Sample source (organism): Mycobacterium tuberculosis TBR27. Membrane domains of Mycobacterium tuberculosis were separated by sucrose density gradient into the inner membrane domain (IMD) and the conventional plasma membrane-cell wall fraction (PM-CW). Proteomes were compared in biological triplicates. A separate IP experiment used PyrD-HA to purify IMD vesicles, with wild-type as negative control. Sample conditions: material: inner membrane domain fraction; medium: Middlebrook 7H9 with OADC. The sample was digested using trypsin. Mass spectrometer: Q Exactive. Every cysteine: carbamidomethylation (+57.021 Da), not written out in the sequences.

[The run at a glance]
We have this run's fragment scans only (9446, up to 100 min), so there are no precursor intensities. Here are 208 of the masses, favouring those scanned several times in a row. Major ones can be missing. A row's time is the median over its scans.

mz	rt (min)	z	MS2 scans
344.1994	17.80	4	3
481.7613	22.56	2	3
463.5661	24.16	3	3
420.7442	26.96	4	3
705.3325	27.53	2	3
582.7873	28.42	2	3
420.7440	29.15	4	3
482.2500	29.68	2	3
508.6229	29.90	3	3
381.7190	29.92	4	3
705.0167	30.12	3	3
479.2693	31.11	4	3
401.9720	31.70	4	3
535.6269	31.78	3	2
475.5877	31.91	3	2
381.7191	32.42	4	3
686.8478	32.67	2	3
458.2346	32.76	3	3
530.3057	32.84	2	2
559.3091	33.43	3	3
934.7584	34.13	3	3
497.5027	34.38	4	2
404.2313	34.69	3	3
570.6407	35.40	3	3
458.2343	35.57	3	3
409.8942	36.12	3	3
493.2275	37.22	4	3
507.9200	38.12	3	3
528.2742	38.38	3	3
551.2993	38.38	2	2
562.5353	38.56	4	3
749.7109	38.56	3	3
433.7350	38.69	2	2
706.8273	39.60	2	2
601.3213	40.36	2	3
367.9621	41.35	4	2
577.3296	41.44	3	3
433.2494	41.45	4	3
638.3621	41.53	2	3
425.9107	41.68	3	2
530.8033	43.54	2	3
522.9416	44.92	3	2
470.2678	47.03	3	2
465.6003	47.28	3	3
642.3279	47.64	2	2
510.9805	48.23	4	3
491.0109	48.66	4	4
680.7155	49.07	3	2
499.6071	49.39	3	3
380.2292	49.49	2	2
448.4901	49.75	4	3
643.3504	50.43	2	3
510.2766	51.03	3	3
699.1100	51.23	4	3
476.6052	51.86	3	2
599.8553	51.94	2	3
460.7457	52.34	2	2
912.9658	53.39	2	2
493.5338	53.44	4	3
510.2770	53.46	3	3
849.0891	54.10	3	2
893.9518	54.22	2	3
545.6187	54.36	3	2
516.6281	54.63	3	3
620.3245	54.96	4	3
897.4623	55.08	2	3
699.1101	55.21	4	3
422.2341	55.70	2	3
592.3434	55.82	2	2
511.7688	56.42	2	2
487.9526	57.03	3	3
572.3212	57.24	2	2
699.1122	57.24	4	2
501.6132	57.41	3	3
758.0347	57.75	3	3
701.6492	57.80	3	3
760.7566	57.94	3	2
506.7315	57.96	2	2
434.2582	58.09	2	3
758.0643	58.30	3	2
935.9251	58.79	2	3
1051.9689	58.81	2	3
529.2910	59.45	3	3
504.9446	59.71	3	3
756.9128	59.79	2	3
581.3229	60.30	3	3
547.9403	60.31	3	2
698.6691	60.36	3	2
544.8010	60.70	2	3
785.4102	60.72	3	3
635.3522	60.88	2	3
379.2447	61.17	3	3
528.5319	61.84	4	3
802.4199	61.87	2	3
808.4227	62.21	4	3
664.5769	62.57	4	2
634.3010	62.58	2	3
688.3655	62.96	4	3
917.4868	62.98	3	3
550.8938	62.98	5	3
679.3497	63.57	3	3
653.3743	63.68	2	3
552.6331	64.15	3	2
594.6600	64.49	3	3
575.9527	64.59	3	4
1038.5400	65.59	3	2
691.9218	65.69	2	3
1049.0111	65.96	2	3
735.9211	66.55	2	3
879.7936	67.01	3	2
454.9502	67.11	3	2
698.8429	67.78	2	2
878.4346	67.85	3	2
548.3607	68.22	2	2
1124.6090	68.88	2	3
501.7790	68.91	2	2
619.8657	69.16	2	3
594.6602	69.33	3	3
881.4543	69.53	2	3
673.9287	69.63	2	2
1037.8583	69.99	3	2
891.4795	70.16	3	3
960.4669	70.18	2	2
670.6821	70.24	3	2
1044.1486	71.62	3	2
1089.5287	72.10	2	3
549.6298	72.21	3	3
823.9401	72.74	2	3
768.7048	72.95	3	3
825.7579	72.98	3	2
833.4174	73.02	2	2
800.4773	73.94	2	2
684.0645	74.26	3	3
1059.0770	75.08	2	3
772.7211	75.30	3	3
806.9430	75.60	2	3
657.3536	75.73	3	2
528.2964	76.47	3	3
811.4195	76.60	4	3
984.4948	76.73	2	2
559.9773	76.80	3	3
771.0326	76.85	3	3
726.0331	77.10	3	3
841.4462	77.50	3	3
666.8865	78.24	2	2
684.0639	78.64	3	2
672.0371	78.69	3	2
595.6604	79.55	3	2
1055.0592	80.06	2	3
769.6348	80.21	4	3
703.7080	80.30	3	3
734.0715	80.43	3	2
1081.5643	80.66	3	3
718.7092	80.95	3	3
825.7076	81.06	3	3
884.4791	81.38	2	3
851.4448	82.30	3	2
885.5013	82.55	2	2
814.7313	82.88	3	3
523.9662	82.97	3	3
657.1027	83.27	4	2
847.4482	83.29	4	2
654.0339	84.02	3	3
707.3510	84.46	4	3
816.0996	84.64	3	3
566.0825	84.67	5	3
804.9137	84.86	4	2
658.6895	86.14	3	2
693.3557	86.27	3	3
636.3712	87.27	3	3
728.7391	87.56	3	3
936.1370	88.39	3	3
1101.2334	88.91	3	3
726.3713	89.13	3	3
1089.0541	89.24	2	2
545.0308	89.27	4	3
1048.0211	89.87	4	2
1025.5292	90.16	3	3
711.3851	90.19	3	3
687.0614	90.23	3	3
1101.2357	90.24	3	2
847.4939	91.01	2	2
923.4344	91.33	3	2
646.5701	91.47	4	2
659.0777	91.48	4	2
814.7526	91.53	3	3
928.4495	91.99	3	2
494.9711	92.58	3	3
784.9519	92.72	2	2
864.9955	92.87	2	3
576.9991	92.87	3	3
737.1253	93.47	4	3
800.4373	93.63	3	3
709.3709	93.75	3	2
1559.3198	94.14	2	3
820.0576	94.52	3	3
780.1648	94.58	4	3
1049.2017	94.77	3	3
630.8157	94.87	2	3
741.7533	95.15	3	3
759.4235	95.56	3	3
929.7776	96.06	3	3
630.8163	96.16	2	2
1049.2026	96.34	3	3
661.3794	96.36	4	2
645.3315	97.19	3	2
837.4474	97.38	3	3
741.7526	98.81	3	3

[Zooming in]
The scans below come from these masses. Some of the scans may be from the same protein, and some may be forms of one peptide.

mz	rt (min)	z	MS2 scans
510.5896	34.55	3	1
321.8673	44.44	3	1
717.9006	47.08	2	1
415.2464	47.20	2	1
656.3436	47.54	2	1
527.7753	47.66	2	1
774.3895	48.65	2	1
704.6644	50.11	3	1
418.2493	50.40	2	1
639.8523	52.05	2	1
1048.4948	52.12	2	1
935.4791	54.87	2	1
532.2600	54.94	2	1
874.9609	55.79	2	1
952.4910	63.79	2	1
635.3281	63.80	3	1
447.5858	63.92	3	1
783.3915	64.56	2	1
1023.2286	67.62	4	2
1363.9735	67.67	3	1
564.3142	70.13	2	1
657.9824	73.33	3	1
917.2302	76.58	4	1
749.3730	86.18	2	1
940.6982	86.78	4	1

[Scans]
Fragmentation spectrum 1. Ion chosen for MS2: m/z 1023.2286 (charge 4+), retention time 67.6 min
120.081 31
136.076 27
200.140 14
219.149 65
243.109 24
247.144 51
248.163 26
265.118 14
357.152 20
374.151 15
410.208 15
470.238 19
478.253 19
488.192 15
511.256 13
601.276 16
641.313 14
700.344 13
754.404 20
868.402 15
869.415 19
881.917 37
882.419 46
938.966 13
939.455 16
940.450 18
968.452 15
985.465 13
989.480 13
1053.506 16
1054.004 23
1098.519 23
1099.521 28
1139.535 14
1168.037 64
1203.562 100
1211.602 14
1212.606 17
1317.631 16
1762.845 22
Likeliest peptide: FVYTSSNSVVMGGQNIAGGDETLPYTDRFNDLYTETK
Certainty: 0.90
From: 3 beta-hydroxysteroid dehydrogenase/Delta 5-->4-isomerase (Rv1106c, P9WQP7)
Annotation:
248.163,y2
478.253,y4
641.313,y5
754.404,y6
869.415,y7
1762.845,y14
881.917,y14++
1053.506,y17++
1139.535,y19++
1168.037,y20++
1203.562,y21++
247.144,b2
410.208,b3
511.256,b4
985.465,b9
868.402,b8-H2O
968.452,b9-NH3
219.149,a2
243.109,internal QN
265.118,internal YT
357.152,internal GGQN
374.151,internal MGGQ
120.081,immonium F
136.076,immonium Y
882.419,y14++ isotope
1054.004,y17++ isotope

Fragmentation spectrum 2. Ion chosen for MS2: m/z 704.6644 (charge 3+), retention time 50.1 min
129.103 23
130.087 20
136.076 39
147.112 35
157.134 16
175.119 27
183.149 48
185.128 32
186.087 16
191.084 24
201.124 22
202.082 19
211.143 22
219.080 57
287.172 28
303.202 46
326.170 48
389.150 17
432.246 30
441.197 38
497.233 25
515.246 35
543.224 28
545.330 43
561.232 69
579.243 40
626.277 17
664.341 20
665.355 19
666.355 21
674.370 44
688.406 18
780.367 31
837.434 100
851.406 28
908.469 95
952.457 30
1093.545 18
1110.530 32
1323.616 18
Likeliest peptide: M[Oxidation]ASTATPIDDGQAYELEGVK
Certainty: 0.99
From: Probable acyl-CoA dehydrogenase FadE10 (fadE10, P9WQF7)
Annotation:
147.112,y1
303.202,y3
432.246,y4
545.330,y5
674.370,y6
837.434,y7
908.469,y8
1093.545,y10
1323.616,y12
219.080,b2
579.243,b6
129.103,y1-H2O
130.087,y1-NH3
389.150,b4-H2O
515.246,b6-CH4SO
561.232,b6-H2O
191.084,a2
183.149,internal PI-CO
186.087,internal GQ
211.143,internal PI
326.170,internal PID
441.197,internal PIDD
626.277,internal PIDDGQ
136.076,immonium Y

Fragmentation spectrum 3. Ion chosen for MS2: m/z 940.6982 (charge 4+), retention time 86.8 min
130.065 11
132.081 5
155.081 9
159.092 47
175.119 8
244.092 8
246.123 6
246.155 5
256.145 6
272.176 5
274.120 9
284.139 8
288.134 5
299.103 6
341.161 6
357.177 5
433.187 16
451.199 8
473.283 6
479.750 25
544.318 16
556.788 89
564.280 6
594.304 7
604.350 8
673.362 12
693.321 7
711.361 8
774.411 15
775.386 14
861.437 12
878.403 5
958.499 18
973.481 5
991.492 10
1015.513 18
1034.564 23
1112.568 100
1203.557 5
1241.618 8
Likeliest peptide: YTWLEQGILDQSEGTGPWIASWEPGPSTEANLAR
Certainty: 0.90
From: Probable acyl-CoA dehydrogenase FadE10 (fadE10, P9WQF7)
Annotation:
175.119,y1
246.155,y2
473.283,y4
544.318,y5
673.362,y6
774.411,y7
861.437,y8
958.499,y9
479.750,y9++
1015.513,y10
1112.568,y11
556.788,y11++
1241.618,y12
451.199,b3
564.280,b4
693.321,b5
878.403,b7
991.492,b8
433.187,b3-H2O
973.481,b8-H2O
155.081,internal GP
244.092,internal DQ
246.123,internal SW-CO
256.145,internal PW-CO
274.120,internal SW
284.139,internal PW
288.134,internal TW
341.161,internal GPW
357.177,internal LDQ
159.092,immonium W

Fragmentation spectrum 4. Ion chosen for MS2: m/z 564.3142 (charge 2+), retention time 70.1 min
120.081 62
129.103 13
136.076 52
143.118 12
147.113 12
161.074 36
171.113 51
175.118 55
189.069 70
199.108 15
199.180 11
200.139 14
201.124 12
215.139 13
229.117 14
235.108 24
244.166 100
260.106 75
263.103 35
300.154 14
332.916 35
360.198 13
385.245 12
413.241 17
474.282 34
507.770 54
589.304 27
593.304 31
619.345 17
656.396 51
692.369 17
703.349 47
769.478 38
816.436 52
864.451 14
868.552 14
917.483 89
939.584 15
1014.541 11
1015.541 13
Likeliest peptide: LPTLNDWLR
Certainty: 0.99
From: Guanylate cyclase (DSJ38_15320, A0A045J5J9)
Annotation:
175.118,y1
474.282,y3
589.304,y4
703.349,y5
816.436,y6
917.483,y7
1014.541,y8
507.770,y8++
1015.541,y8 isotope

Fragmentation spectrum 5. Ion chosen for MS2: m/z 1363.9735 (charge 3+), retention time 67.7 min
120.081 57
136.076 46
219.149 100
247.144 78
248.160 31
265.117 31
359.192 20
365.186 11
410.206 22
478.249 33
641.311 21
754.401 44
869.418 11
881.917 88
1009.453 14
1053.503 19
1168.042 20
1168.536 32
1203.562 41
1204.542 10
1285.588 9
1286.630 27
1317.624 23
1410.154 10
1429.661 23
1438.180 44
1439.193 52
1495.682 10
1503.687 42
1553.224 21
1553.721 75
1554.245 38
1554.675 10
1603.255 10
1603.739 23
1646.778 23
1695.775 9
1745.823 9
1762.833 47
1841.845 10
Same neutral mass as scan 1, in a different charge state and at about the same time. Shared peaks include that scan's y5, y6, y7, y14, y14++, y17++, y20++ and y21++.
Likeliest peptide: FVYTSSNSVVMGGQNIAGGDETLPYTDRFNDLYTETK
Certainty: 0.90
From: 3 beta-hydroxysteroid dehydrogenase/Delta 5-->4-isomerase (Rv1106c, P9WQP7)
Annotation:
248.160,y2
478.249,y4
641.311,y5
754.401,y6
869.418,y7
1286.630,y10
1762.833,y14
881.917,y14++
1053.503,y17++
1168.042,y20++
1203.562,y21++
1438.180,y26++
1503.687,y27++
1553.224,y28++
247.144,b2
410.206,b3
1554.245,b29++
359.192,y3-H2O
1745.823,y14-NH3
1429.661,y26-NH3++
1553.721,b15-H2O
1554.675,b15-NH3
219.149,a2
265.117,internal YT
120.081,immonium F
136.076,immonium Y
1168.536,y20++ isotope

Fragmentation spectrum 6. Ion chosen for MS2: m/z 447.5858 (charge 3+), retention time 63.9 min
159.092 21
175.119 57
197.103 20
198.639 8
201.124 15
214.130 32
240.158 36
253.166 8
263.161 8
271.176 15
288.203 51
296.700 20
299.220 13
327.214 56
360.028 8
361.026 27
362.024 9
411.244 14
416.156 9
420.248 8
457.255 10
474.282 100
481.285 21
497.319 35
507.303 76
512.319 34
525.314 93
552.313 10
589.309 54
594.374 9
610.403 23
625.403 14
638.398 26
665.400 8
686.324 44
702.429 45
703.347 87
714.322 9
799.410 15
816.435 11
Against scan 4, this peptide measures about 213.12 Da heavier. The peaks in common include scan 4's y1, y3, y4, y5 and y6.
Likeliest peptide: GRLPTLNDWLR
Certainty: 0.99
From: Guanylate cyclase (DSJ38_15320, A0A045J5J9)
Annotation:
175.119,y1
288.203,y2
474.282,y3
589.309,y4
703.347,y5
816.435,y6
214.130,b2
327.214,b3
525.314,b5
263.161,b5++
638.398,b6
271.176,y2-NH3
457.255,y3-NH3
686.324,y5-NH3
799.410,y6-NH3
197.103,b2-NH3
507.303,b5-H2O
299.220,a3
497.319,a5
610.403,a6
416.156,internal NDW
159.092,immonium W

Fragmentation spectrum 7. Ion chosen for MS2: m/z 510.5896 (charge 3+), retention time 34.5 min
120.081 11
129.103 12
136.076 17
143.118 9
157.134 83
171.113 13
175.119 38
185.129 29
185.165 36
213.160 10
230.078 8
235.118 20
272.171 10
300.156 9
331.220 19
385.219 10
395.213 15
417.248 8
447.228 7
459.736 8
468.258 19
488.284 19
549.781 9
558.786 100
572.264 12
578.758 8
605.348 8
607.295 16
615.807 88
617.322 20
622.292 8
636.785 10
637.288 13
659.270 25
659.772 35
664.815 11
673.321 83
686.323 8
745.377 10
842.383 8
Likeliest peptide: ALDNPTELSEERR
Certainty: 0.99
From: ATP-dependent DNA helicase UvrD1 (uvrD1, P9WMQ1)
Annotation:
175.119,y1
331.220,y2
395.213,y6++
459.736,y7++
558.786,y9++
615.807,y10++
673.321,y11++
185.129,b2
300.156,b3
549.781,y9-H2O++
607.295,y10-NH3++
157.134,a2
230.078,internal DN

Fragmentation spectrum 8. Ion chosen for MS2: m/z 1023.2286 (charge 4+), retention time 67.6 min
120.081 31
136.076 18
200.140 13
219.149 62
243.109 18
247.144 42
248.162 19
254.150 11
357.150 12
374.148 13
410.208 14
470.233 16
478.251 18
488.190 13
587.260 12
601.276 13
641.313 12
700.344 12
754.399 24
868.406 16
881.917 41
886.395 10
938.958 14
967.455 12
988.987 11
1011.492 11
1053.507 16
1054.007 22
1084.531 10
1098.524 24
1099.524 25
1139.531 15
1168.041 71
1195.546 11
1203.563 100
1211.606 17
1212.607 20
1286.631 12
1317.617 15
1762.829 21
The same precursor as scan 1 and at about the same time. The peaks in common include scan 1's y5, y6, y14, y14++, y17++, y19++, y20++ and y21++.
Likeliest peptide: FVYTSSNSVVMGGQNIAGGDETLPYTDRFNDLYTETK
Certainty: 0.90
From: 3 beta-hydroxysteroid dehydrogenase/Delta 5-->4-isomerase (Rv1106c, P9WQP7)
Annotation:
248.162,y2
478.251,y4
641.313,y5
754.399,y6
1286.631,y10
1762.829,y14
881.917,y14++
988.987,y16++
1053.507,y17++
1139.531,y19++
1168.041,y20++
1203.563,y21++
247.144,b2
410.208,b3
886.395,b8
1084.531,b10
967.455,b9-H2O
219.149,a2
243.109,internal QN
357.150,internal GGQN
374.148,internal MGGQ
120.081,immonium F
136.076,immonium Y
1054.007,y17++ isotope

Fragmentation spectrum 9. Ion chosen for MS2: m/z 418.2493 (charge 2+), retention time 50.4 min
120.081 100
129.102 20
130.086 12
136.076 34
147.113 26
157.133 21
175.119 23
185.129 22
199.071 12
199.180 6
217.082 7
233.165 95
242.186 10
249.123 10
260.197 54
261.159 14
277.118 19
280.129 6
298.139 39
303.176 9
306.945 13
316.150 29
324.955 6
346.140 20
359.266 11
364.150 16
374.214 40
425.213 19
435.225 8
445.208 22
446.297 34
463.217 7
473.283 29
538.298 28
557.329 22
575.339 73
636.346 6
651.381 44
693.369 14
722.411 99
Likeliest peptide: LFESVLK
Certainty: 0.99
From: 3 beta-hydroxysteroid dehydrogenase/Delta 5-->4-isomerase (Rv1106c, P9WQP7)
Annotation:
147.113,y1
260.197,y2
359.266,y3
446.297,y4
575.339,y5
722.411,y6
261.159,b2
129.102,y1-H2O
130.086,y1-NH3
242.186,y2-H2O
557.329,y5-H2O
233.165,a2
199.071,internal ES-H2O
217.082,internal ES
249.123,internal FE-CO
277.118,internal FE
298.139,internal ESV-H2O
316.150,internal ESV
346.140,internal FES-H2O
364.150,internal FES
463.217,internal FESV
120.081,immonium F

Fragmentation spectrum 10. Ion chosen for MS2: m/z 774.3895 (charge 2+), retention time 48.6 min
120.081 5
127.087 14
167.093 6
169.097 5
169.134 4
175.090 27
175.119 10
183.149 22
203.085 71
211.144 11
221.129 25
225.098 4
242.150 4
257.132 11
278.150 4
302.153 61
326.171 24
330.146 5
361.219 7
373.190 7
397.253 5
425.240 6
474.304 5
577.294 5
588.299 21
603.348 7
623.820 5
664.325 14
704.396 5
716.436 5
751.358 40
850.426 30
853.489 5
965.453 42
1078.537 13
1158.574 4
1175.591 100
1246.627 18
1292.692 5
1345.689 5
Likeliest peptide: AMVAPLDVSSSESVR
Certainty: 0.99
From: Probable oxidoreductase (Rv1050, O53398)
Annotation:
175.119,y1
361.219,y3
577.294,y5
664.325,y6
751.358,y7
850.426,y8
965.453,y9
1078.537,y10
1175.591,y11
588.299,y11++
1246.627,y12
623.820,y12++
1345.689,y13
203.085,b2
302.153,b3
373.190,b4
1158.574,y11-NH3
175.090,a2
169.097,internal AP
183.149,internal PL-CO
211.144,internal PL
326.171,internal PLD
425.240,internal PLDV

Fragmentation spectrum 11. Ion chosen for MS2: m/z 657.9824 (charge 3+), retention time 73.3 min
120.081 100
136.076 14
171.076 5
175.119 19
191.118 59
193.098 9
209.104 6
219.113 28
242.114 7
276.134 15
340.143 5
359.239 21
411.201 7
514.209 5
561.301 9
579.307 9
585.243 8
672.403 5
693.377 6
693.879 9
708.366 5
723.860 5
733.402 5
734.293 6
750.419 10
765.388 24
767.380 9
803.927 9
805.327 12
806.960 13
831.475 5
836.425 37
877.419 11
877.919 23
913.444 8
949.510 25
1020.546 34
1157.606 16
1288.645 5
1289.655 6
Likeliest peptide: FAGYSSAMHAIAGFSDALR
Certainty: 0.99
From: Probable oxidoreductase (Rv1050, O53398)
Annotation:
175.119,y1
359.239,y3
561.301,y5
708.366,y6
765.388,y7
836.425,y8
949.510,y9
1020.546,y10
1157.606,y11
579.307,y11++
1288.645,y12
723.860,y14++
767.380,y15++
877.419,y17++
219.113,b2
276.134,b3
191.118,a2
209.104,internal HA
340.143,internal AMH
120.081,immonium F
136.076,immonium Y
1289.655,y12 isotope

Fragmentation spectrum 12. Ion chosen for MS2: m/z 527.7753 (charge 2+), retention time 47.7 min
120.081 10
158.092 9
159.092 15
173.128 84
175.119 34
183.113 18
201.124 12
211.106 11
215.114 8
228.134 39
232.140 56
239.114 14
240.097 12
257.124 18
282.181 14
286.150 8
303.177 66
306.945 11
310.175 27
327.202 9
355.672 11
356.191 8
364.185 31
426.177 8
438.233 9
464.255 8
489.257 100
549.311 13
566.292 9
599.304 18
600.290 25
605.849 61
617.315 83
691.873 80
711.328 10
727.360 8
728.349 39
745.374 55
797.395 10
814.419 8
Likeliest peptide: [Gln->pyro-Glu]-QVVQQWAGR
Certainty: 0.99
From: Guanylate cyclase (DSJ38_15320, A0A045J5J9)
Annotation:
175.119,y1
232.140,y2
303.177,y3
489.257,y4
617.315,y5
745.374,y6
211.106,b2
310.175,b3
438.233,b4
566.292,b5
158.092,y1-NH3
215.114,y2-NH3
286.150,y3-NH3
600.290,y5-NH3
728.349,y6-NH3
183.113,a2
282.181,a3
228.134,internal VQ
257.124,internal QQ
327.202,internal VVQ
356.191,internal VQQ
159.092,immonium W

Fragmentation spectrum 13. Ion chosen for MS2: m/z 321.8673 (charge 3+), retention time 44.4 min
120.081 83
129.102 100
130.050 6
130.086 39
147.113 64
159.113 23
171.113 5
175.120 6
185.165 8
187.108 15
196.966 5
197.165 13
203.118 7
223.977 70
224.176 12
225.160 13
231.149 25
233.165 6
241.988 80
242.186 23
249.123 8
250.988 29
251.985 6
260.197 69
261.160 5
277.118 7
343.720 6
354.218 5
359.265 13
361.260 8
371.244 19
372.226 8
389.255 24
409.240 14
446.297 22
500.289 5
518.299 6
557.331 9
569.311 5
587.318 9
Relative to scan 9, the neutral mass is about 128.10 Da heavier. Recurring here: that scan's y1, y2, y3 and y4. Moved by the same mass: that scan's b2 to 389.255 (b3 here).
Likeliest peptide: KLFESVLK
Certainty: 0.99
From: 3 beta-hydroxysteroid dehydrogenase/Delta 5-->4-isomerase (Rv1106c, P9WQP7)
Annotation:
147.113,y1
260.197,y2
359.265,y3
446.297,y4
242.186,b2
389.255,b3
518.299,b4
129.102,y1-H2O
130.086,y1-NH3
557.331,y5-H2O
224.176,b2-H2O
225.160,b2-NH3
371.244,b3-H2O
372.226,b3-NH3
500.289,b4-H2O
587.318,b5-H2O
361.260,a3
159.113,internal SV-CO
187.108,internal SV
233.165,internal LF-CO
249.123,internal FE-CO
261.160,internal LF
277.118,internal FE
120.081,immonium F

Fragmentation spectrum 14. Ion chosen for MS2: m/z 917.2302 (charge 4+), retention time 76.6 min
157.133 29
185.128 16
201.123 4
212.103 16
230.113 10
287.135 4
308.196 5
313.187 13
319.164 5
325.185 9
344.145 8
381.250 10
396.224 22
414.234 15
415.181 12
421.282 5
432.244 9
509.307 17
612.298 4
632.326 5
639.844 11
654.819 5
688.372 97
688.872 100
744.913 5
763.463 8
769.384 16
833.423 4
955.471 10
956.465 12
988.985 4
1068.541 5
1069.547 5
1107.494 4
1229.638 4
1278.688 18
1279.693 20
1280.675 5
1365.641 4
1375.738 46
Likeliest peptide: AIQTLTNAPVNHVGM[Oxidation]TVAIDDLPPLIWHAELGDK
Certainty: 0.90
From: Guanylate cyclase (DSJ38_15320, A0A045J5J9)
Annotation:
319.164,y3
432.244,y4
632.326,y6
769.384,y7
955.471,y8
1068.541,y9
1278.688,y11
639.844,y11++
1375.738,y12
688.372,y12++
744.913,y13++
185.128,b2
313.187,b3
414.234,b4
396.224,b4-H2O
509.307,b5-H2O
157.133,a2
201.123,internal TV
212.103,internal QT-H2O
230.113,internal QT
287.135,internal TNA
308.196,internal LPP
344.145,internal IDD
415.181,internal AIDD
421.282,internal LPPL
688.872,y12++ isotope
956.465,y8 isotope
1069.547,y9 isotope
1279.693,y11 isotope
1280.675,y11 2nd isotope

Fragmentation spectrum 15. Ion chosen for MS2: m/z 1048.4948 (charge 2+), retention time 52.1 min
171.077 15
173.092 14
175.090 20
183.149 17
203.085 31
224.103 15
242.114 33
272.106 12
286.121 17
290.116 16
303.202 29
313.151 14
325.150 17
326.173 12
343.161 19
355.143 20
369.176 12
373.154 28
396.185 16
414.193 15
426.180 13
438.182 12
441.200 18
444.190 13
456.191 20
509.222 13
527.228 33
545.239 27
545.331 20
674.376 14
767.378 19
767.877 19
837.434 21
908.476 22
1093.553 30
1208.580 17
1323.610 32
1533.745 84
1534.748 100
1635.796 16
Compared with scan 2, the neutral mass is about 16.00 Da lighter. Shared peaks include that scan's y3, y5, y6, y7, y8, y10 and y12. Shifted by that mass: that scan's b2 to 203.085.
Likeliest peptide: MASTATPIDDGQAYELEGVK
Certainty: 0.99
From: Probable acyl-CoA dehydrogenase FadE10 (fadE10, P9WQF7)
Annotation:
303.202,y3
545.331,y5
674.376,y6
837.434,y7
908.476,y8
1093.553,y10
1208.580,y11
1323.610,y12
1533.745,y14
767.378,y14++
203.085,b2
290.116,b3
272.106,b3-H2O
373.154,b4-H2O
444.190,b5-H2O
545.239,b6-H2O
175.090,a2
173.092,internal TA
326.173,internal PID
441.200,internal PIDD
767.877,y14++ isotope
1534.748,y14 isotope

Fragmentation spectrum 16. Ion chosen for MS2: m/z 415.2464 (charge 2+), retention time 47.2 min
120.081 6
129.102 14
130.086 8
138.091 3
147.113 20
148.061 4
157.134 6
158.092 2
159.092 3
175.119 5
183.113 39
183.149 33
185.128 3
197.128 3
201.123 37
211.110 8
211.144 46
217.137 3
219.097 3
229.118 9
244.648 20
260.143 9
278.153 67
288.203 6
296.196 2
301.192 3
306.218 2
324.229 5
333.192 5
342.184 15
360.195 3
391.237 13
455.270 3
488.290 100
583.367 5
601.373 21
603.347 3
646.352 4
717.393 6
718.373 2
Likeliest peptide: EVLPIMK
Certainty: 0.99
From: Probable oxidoreductase (Rv1050, O53398)
Annotation:
147.113,y1
278.153,y2
391.237,y3
488.290,y4
244.648,y4++
601.373,y5
301.192,y5++
229.118,b2
129.102,y1-H2O
130.086,y1-NH3
260.143,y2-H2O
211.110,b2-H2O
201.123,a2
183.149,internal LP-CO
211.144,internal LP
324.229,internal LPI
342.184,internal PIM
455.270,internal LPIM

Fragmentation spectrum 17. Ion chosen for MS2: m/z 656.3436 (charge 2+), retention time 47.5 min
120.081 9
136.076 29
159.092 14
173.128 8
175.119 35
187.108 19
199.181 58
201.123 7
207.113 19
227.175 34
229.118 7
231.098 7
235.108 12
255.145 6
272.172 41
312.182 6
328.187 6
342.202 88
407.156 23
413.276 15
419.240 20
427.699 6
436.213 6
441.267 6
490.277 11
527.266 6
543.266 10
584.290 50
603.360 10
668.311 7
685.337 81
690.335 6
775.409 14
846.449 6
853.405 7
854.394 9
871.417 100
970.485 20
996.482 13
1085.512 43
Likeliest peptide: LLDVWTGTNHR
Certainty: 0.99
From: Guanylate cyclase (DSJ38_15320, A0A045J5J9)
Annotation:
175.119,y1
312.182,y2
527.266,y4
584.290,y5
685.337,y6
871.417,y7
436.213,y7++
970.485,y8
1085.512,y9
227.175,b2
342.202,b3
441.267,b4
668.311,y6-NH3
853.405,y7-H2O
854.394,y7-NH3
427.699,y7-NH3++
199.181,a2
413.276,a4
201.123,internal LD-CO
229.118,internal LD
328.187,internal LDV
159.092,immonium W

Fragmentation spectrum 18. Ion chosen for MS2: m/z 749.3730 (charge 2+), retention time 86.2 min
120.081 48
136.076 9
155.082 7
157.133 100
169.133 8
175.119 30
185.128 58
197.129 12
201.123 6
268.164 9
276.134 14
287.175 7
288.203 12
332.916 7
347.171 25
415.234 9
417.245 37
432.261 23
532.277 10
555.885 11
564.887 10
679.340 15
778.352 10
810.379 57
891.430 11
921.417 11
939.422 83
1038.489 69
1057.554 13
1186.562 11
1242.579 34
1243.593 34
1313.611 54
Likeliest peptide: AIAGFVEMFDELR
Certainty: 0.99
From: ATP-dependent DNA helicase UvrD1 (uvrD1, P9WMQ1)
Annotation:
175.119,y1
288.203,y2
417.245,y3
532.277,y4
679.340,y5
810.379,y6
939.422,y7
1038.489,y8
1242.579,y10
1313.611,y11
185.128,b2
921.417,y7-H2O
157.133,a2
276.134,internal AGF
120.081,immonium F
1243.593,y10 isotope

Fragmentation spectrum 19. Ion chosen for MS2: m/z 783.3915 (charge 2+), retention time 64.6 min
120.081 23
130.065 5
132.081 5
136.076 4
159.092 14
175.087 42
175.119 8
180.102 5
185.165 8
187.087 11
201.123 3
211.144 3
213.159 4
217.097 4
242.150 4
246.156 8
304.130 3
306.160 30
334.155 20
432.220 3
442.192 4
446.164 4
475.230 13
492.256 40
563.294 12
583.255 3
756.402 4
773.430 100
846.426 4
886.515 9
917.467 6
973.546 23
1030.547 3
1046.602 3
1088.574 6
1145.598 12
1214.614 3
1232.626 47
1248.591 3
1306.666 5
Likeliest peptide: FWSGDSLPLAPGYR
Certainty: 0.99
From: Guanylate cyclase (DSJ38_15320, A0A045J5J9)
Annotation:
175.119,y1
492.256,y4
563.294,y5
773.430,y7
886.515,y8
973.546,y9
1088.574,y10
1145.598,y11
1232.626,y12
334.155,b2
475.230,y4-NH3
756.402,y7-NH3
1214.614,y12-H2O
306.160,a2
201.123,internal SL
211.144,internal LP
446.164,internal WSGD
120.081,immonium F
136.076,immonium Y
159.092,immonium W

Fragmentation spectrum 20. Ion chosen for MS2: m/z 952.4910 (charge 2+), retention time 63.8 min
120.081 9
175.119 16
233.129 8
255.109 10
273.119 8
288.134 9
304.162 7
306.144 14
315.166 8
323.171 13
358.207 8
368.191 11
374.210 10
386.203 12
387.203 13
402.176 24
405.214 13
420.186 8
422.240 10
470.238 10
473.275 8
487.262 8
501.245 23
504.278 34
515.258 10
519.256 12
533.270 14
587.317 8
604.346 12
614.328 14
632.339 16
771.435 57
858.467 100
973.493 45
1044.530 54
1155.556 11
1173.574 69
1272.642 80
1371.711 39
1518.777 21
Likeliest peptide: GGISAFVVEADSPGITVER
Certainty: 0.99
From: Probable acyl-CoA dehydrogenase FadE10 (fadE10, P9WQF7)
Annotation:
175.119,y1
304.162,y2
504.278,y4
771.435,y7
858.467,y8
973.493,y9
1044.530,y10
1173.574,y11
1272.642,y12
1371.711,y13
1518.777,y14
315.166,b4
386.203,b5
533.270,b6
632.339,b7
1155.556,y11-H2O
368.191,b5-H2O
515.258,b6-H2O
614.328,b7-H2O
358.207,a5
604.346,a7
288.134,internal SAF-H2O
306.144,internal SAF
405.214,internal SAFV
120.081,immonium F

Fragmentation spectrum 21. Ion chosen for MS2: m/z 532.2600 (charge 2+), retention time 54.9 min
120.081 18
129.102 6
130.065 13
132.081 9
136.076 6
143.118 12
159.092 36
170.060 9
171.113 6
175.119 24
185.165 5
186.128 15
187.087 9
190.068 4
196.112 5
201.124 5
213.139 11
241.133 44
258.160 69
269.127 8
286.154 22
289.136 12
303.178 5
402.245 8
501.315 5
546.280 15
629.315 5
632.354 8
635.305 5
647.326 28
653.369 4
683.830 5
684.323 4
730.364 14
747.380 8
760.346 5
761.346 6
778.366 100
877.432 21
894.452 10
Likeliest peptide: WVMTGWQR
Certainty: 0.99
From: 3 beta-hydroxysteroid dehydrogenase/Delta 5-->4-isomerase (Rv1106c, P9WQP7)
Annotation:
175.119,y1
303.178,y2
546.280,y4
647.326,y5
778.366,y6
877.432,y7
286.154,b2
761.346,b6
629.315,y5-H2O
760.346,y6-H2O
258.160,a2
159.092,immonium W
Probable co-eluting peptide: AVFDMVVAGR (2+, m/z 532.78): b2 171.113, y4 402.245, y5 501.315, y6 632.354, y7 747.380, y8 894.452

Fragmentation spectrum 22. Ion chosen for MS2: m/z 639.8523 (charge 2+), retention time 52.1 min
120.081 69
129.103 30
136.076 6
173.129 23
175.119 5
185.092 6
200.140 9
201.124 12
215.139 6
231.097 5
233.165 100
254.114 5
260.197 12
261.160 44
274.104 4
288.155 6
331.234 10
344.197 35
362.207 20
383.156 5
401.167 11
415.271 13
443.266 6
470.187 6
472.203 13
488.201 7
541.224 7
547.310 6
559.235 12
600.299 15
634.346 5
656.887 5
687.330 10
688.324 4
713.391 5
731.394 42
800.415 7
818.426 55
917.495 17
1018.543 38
Likeliest peptide: FLTVSPSSEAKL
Certainty: 0.99
From: Probable acyl-CoA dehydrogenase FadE10 (fadE10, P9WQF7)
Annotation:
260.197,y2
331.234,y3
547.310,y5
634.346,y6
731.394,y7
818.426,y8
917.495,y9
1018.543,y10
261.160,b2
362.207,b3
800.415,y8-H2O
344.197,b3-H2O
443.266,b4-H2O
233.165,a2
173.129,internal TV-CO
185.092,internal SP
200.140,internal AK
201.124,internal TV
215.139,internal LT
288.155,internal TVS
401.167,internal PSSE
472.203,internal PSSEA
600.299,internal PSSEAK
120.081,immonium F

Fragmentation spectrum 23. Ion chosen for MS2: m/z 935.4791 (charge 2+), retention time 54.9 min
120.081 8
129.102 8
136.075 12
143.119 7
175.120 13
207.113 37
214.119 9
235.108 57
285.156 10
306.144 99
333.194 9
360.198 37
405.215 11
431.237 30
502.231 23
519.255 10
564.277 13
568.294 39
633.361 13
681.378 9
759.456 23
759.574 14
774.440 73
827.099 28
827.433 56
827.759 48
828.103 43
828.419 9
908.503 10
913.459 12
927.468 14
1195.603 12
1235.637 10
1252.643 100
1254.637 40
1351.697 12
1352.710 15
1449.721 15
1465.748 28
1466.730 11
Likeliest peptide: SFAVNVGGTENLLHAGQR
Certainty: 0.99
From: 3 beta-hydroxysteroid dehydrogenase/Delta 5-->4-isomerase (Rv1106c, P9WQP7)
Annotation:
175.120,y1
360.198,y3
431.237,y4
568.294,y5
681.378,y6
908.503,y8
1195.603,y11
1252.643,y12
1351.697,y13
1465.748,y14
235.108,b2
306.144,b3
405.215,b4
519.255,b5
502.231,b5-NH3
207.113,a2
214.119,internal VN
285.156,internal AVN
120.081,immonium F
1352.710,y13 isotope
1466.730,y14 isotope

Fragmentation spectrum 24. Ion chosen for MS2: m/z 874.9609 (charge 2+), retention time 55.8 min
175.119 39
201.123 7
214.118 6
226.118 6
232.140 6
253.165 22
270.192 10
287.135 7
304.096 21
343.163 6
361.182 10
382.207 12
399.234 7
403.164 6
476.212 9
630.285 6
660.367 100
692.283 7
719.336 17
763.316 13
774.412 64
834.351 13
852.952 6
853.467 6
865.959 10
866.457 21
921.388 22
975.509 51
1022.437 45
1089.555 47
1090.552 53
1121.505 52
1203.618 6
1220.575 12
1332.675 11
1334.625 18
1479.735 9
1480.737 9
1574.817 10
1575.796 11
Likeliest peptide: LREFLDTVDGSVIER
Certainty: 0.99
From: Probable acyl-CoA dehydrogenase FadE10 (fadE10, P9WQF7)
Annotation:
175.119,y1
660.367,y6
975.509,y9
1203.618,y11
1479.735,y13
270.192,b2
399.234,b3
774.412,b6
1089.555,b9
1332.675,b12
1574.817,b14
287.135,y2-NH3
253.165,b2-NH3
382.207,b3-NH3
865.959,precursor-H2O++
201.123,internal TV
866.457,precursor-H2O++ isotope
1090.552,b9 isotope
1480.737,y13 isotope
1575.796,b14 isotope
Probable co-eluting peptide: GMDINVVTSAATDDEGR (2+, m/z 875.90): y2 232.140, b3 304.096, y3 361.182, y4 476.212, b6 630.285, y6 692.283, y7 763.316, y8 834.351, y9 921.388, y10 1022.437, y11 1121.505, y12 1220.575, y13 1334.625

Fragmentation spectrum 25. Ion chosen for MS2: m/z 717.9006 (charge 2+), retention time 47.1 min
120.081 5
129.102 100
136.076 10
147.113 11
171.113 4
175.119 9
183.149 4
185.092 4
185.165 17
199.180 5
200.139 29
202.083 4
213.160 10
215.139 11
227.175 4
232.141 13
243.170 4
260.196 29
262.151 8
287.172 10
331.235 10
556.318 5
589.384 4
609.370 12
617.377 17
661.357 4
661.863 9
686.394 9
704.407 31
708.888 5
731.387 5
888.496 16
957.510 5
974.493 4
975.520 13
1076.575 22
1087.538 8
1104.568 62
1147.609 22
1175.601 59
Against scan 22, this peptide measures about 156.10 Da heavier. Recurring here: that scan's y2, y3 and y7.
Likeliest peptide: RFLTVSPSSEAKL
Certainty: 0.99
From: Probable acyl-CoA dehydrogenase FadE10 (fadE10, P9WQF7)
Annotation:
260.196,y2
331.235,y3
731.387,y7
617.377,b5
704.407,b6
888.496,b8
975.520,b9
1104.568,b10
1175.601,b11
243.170,y2-NH3
686.394,b6-H2O
957.510,b9-H2O
1087.538,b10-NH3
589.384,a5
1076.575,a10
1147.609,a11
708.888,precursor-H2O++
185.092,internal SP
200.139,internal AK
215.139,internal LT
120.081,immonium F

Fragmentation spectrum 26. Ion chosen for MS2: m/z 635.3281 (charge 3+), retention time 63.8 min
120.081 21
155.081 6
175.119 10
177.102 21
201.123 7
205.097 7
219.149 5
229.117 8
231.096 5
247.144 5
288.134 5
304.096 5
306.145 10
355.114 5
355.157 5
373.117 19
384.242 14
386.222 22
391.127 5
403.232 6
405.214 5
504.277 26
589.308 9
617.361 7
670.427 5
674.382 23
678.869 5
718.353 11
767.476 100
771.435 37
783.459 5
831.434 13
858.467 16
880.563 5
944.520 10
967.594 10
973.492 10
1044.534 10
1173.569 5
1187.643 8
Same neutral mass as scan 20, at another charge and at about the same time. Recurring here: scan 20's y1, y4, y7, y8, y9, y10 and y11.
Likeliest peptide: GGISAFVVEADSPGITVER
Certainty: 0.99
From: Probable acyl-CoA dehydrogenase FadE10 (fadE10, P9WQF7)
Annotation:
175.119,y1
403.232,y3
504.277,y4
617.361,y5
674.382,y6
771.435,y7
386.222,y7++
858.467,y8
973.492,y9
1044.534,y10
1173.569,y11
288.134,internal SAF-H2O
306.145,internal SAF
405.214,internal SAFV
120.081,immonium F

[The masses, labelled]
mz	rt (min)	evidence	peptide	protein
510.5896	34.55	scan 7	ALDNPTELSEERR	uvrD1
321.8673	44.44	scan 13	KLFESVLK	Rv1106c
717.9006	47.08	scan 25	RFLTVSPSSEAKL	fadE10
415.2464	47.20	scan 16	EVLPIMK	Probable oxidoreductase (O53398)
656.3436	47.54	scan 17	LLDVWTGTNHR	Guanylate cyclase (A0A045J5J9)
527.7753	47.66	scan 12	[Gln->pyro-Glu]-QVVQQWAGR	Guanylate cyclase (A0A045J5J9)
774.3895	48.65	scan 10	AMVAPLDVSSSESVR	Probable oxidoreductase (O53398)
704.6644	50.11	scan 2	M[Oxidation]ASTATPIDDGQAYELEGVK	fadE10
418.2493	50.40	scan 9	LFESVLK	Rv1106c
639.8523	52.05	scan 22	FLTVSPSSEAKL	fadE10
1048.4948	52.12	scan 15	MASTATPIDDGQAYELEGVK	fadE10
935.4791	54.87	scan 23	SFAVNVGGTENLLHAGQR	Rv1106c
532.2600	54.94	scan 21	WVMTGWQR	Rv1106c
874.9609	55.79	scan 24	LREFLDTVDGSVIER	fadE10
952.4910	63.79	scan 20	GGISAFVVEADSPGITVER	fadE10
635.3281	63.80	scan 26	GGISAFVVEADSPGITVER	fadE10
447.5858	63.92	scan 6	GRLPTLNDWLR	Guanylate cyclase (A0A045J5J9)
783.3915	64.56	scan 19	FWSGDSLPLAPGYR	Guanylate cyclase (A0A045J5J9)
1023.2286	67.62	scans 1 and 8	FVYTSSNSVVMGGQNIAGGDETLPYTDRFNDLYTETK	Rv1106c
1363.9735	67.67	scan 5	FVYTSSNSVVMGGQNIAGGDETLPYTDRFNDLYTETK	Rv1106c
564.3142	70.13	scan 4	LPTLNDWLR	Guanylate cyclase (A0A045J5J9)
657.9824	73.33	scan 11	FAGYSSAMHAIAGFSDALR	Probable oxidoreductase (O53398)
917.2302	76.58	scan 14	AIQTLTNAPVNHVGM[Oxidation]TVAIDDLPPLIWHAELGDK	Guanylate cyclase (A0A045J5J9)
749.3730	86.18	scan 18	AIAGFVEMFDELR	uvrD1
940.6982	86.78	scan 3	YTWLEQGILDQSEGTGPWIASWEPGPSTEANLAR	fadE10

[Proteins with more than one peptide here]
- Scans 1, 5, 8, 9, 13, 21 and 23: 5 peptides of 3 beta-hydroxysteroid dehydrogenase/Delta 5-->4-isomerase (Rv1106c, P9WQP7). These scans cover residues 103-120, 126-162, 199-206 and 287-294 of its 370 residues.
- Scans 2, 3, 15, 20, 22, 24, 25 and 26: 6 peptides of Probable acyl-CoA dehydrogenase FadE10 (fadE10, P9WQF7). These scans cover residues 64-78, 182-201, 227-245 and 604-650 of its 650 residues.
- Scans 4, 6, 12, 14, 17 and 19: 6 peptides of Guanylate cyclase (DSJ38_15320, A0A045J5J9). These scans cover residues 86-130, 139-147, 194-204 and 262-275 of its 286 residues.
- Scans 7 and 18: 2 peptides of ATP-dependent DNA helicase UvrD1 (uvrD1, P9WMQ1). These scans cover residues 485-497 and 624-636 of its 771 residues.
- Scans 10, 11 and 16: 3 peptides of Probable oxidoreductase (Rv1050, O53398). These scans cover residues 59-73, 127-133 and 155-173 of its 301 residues.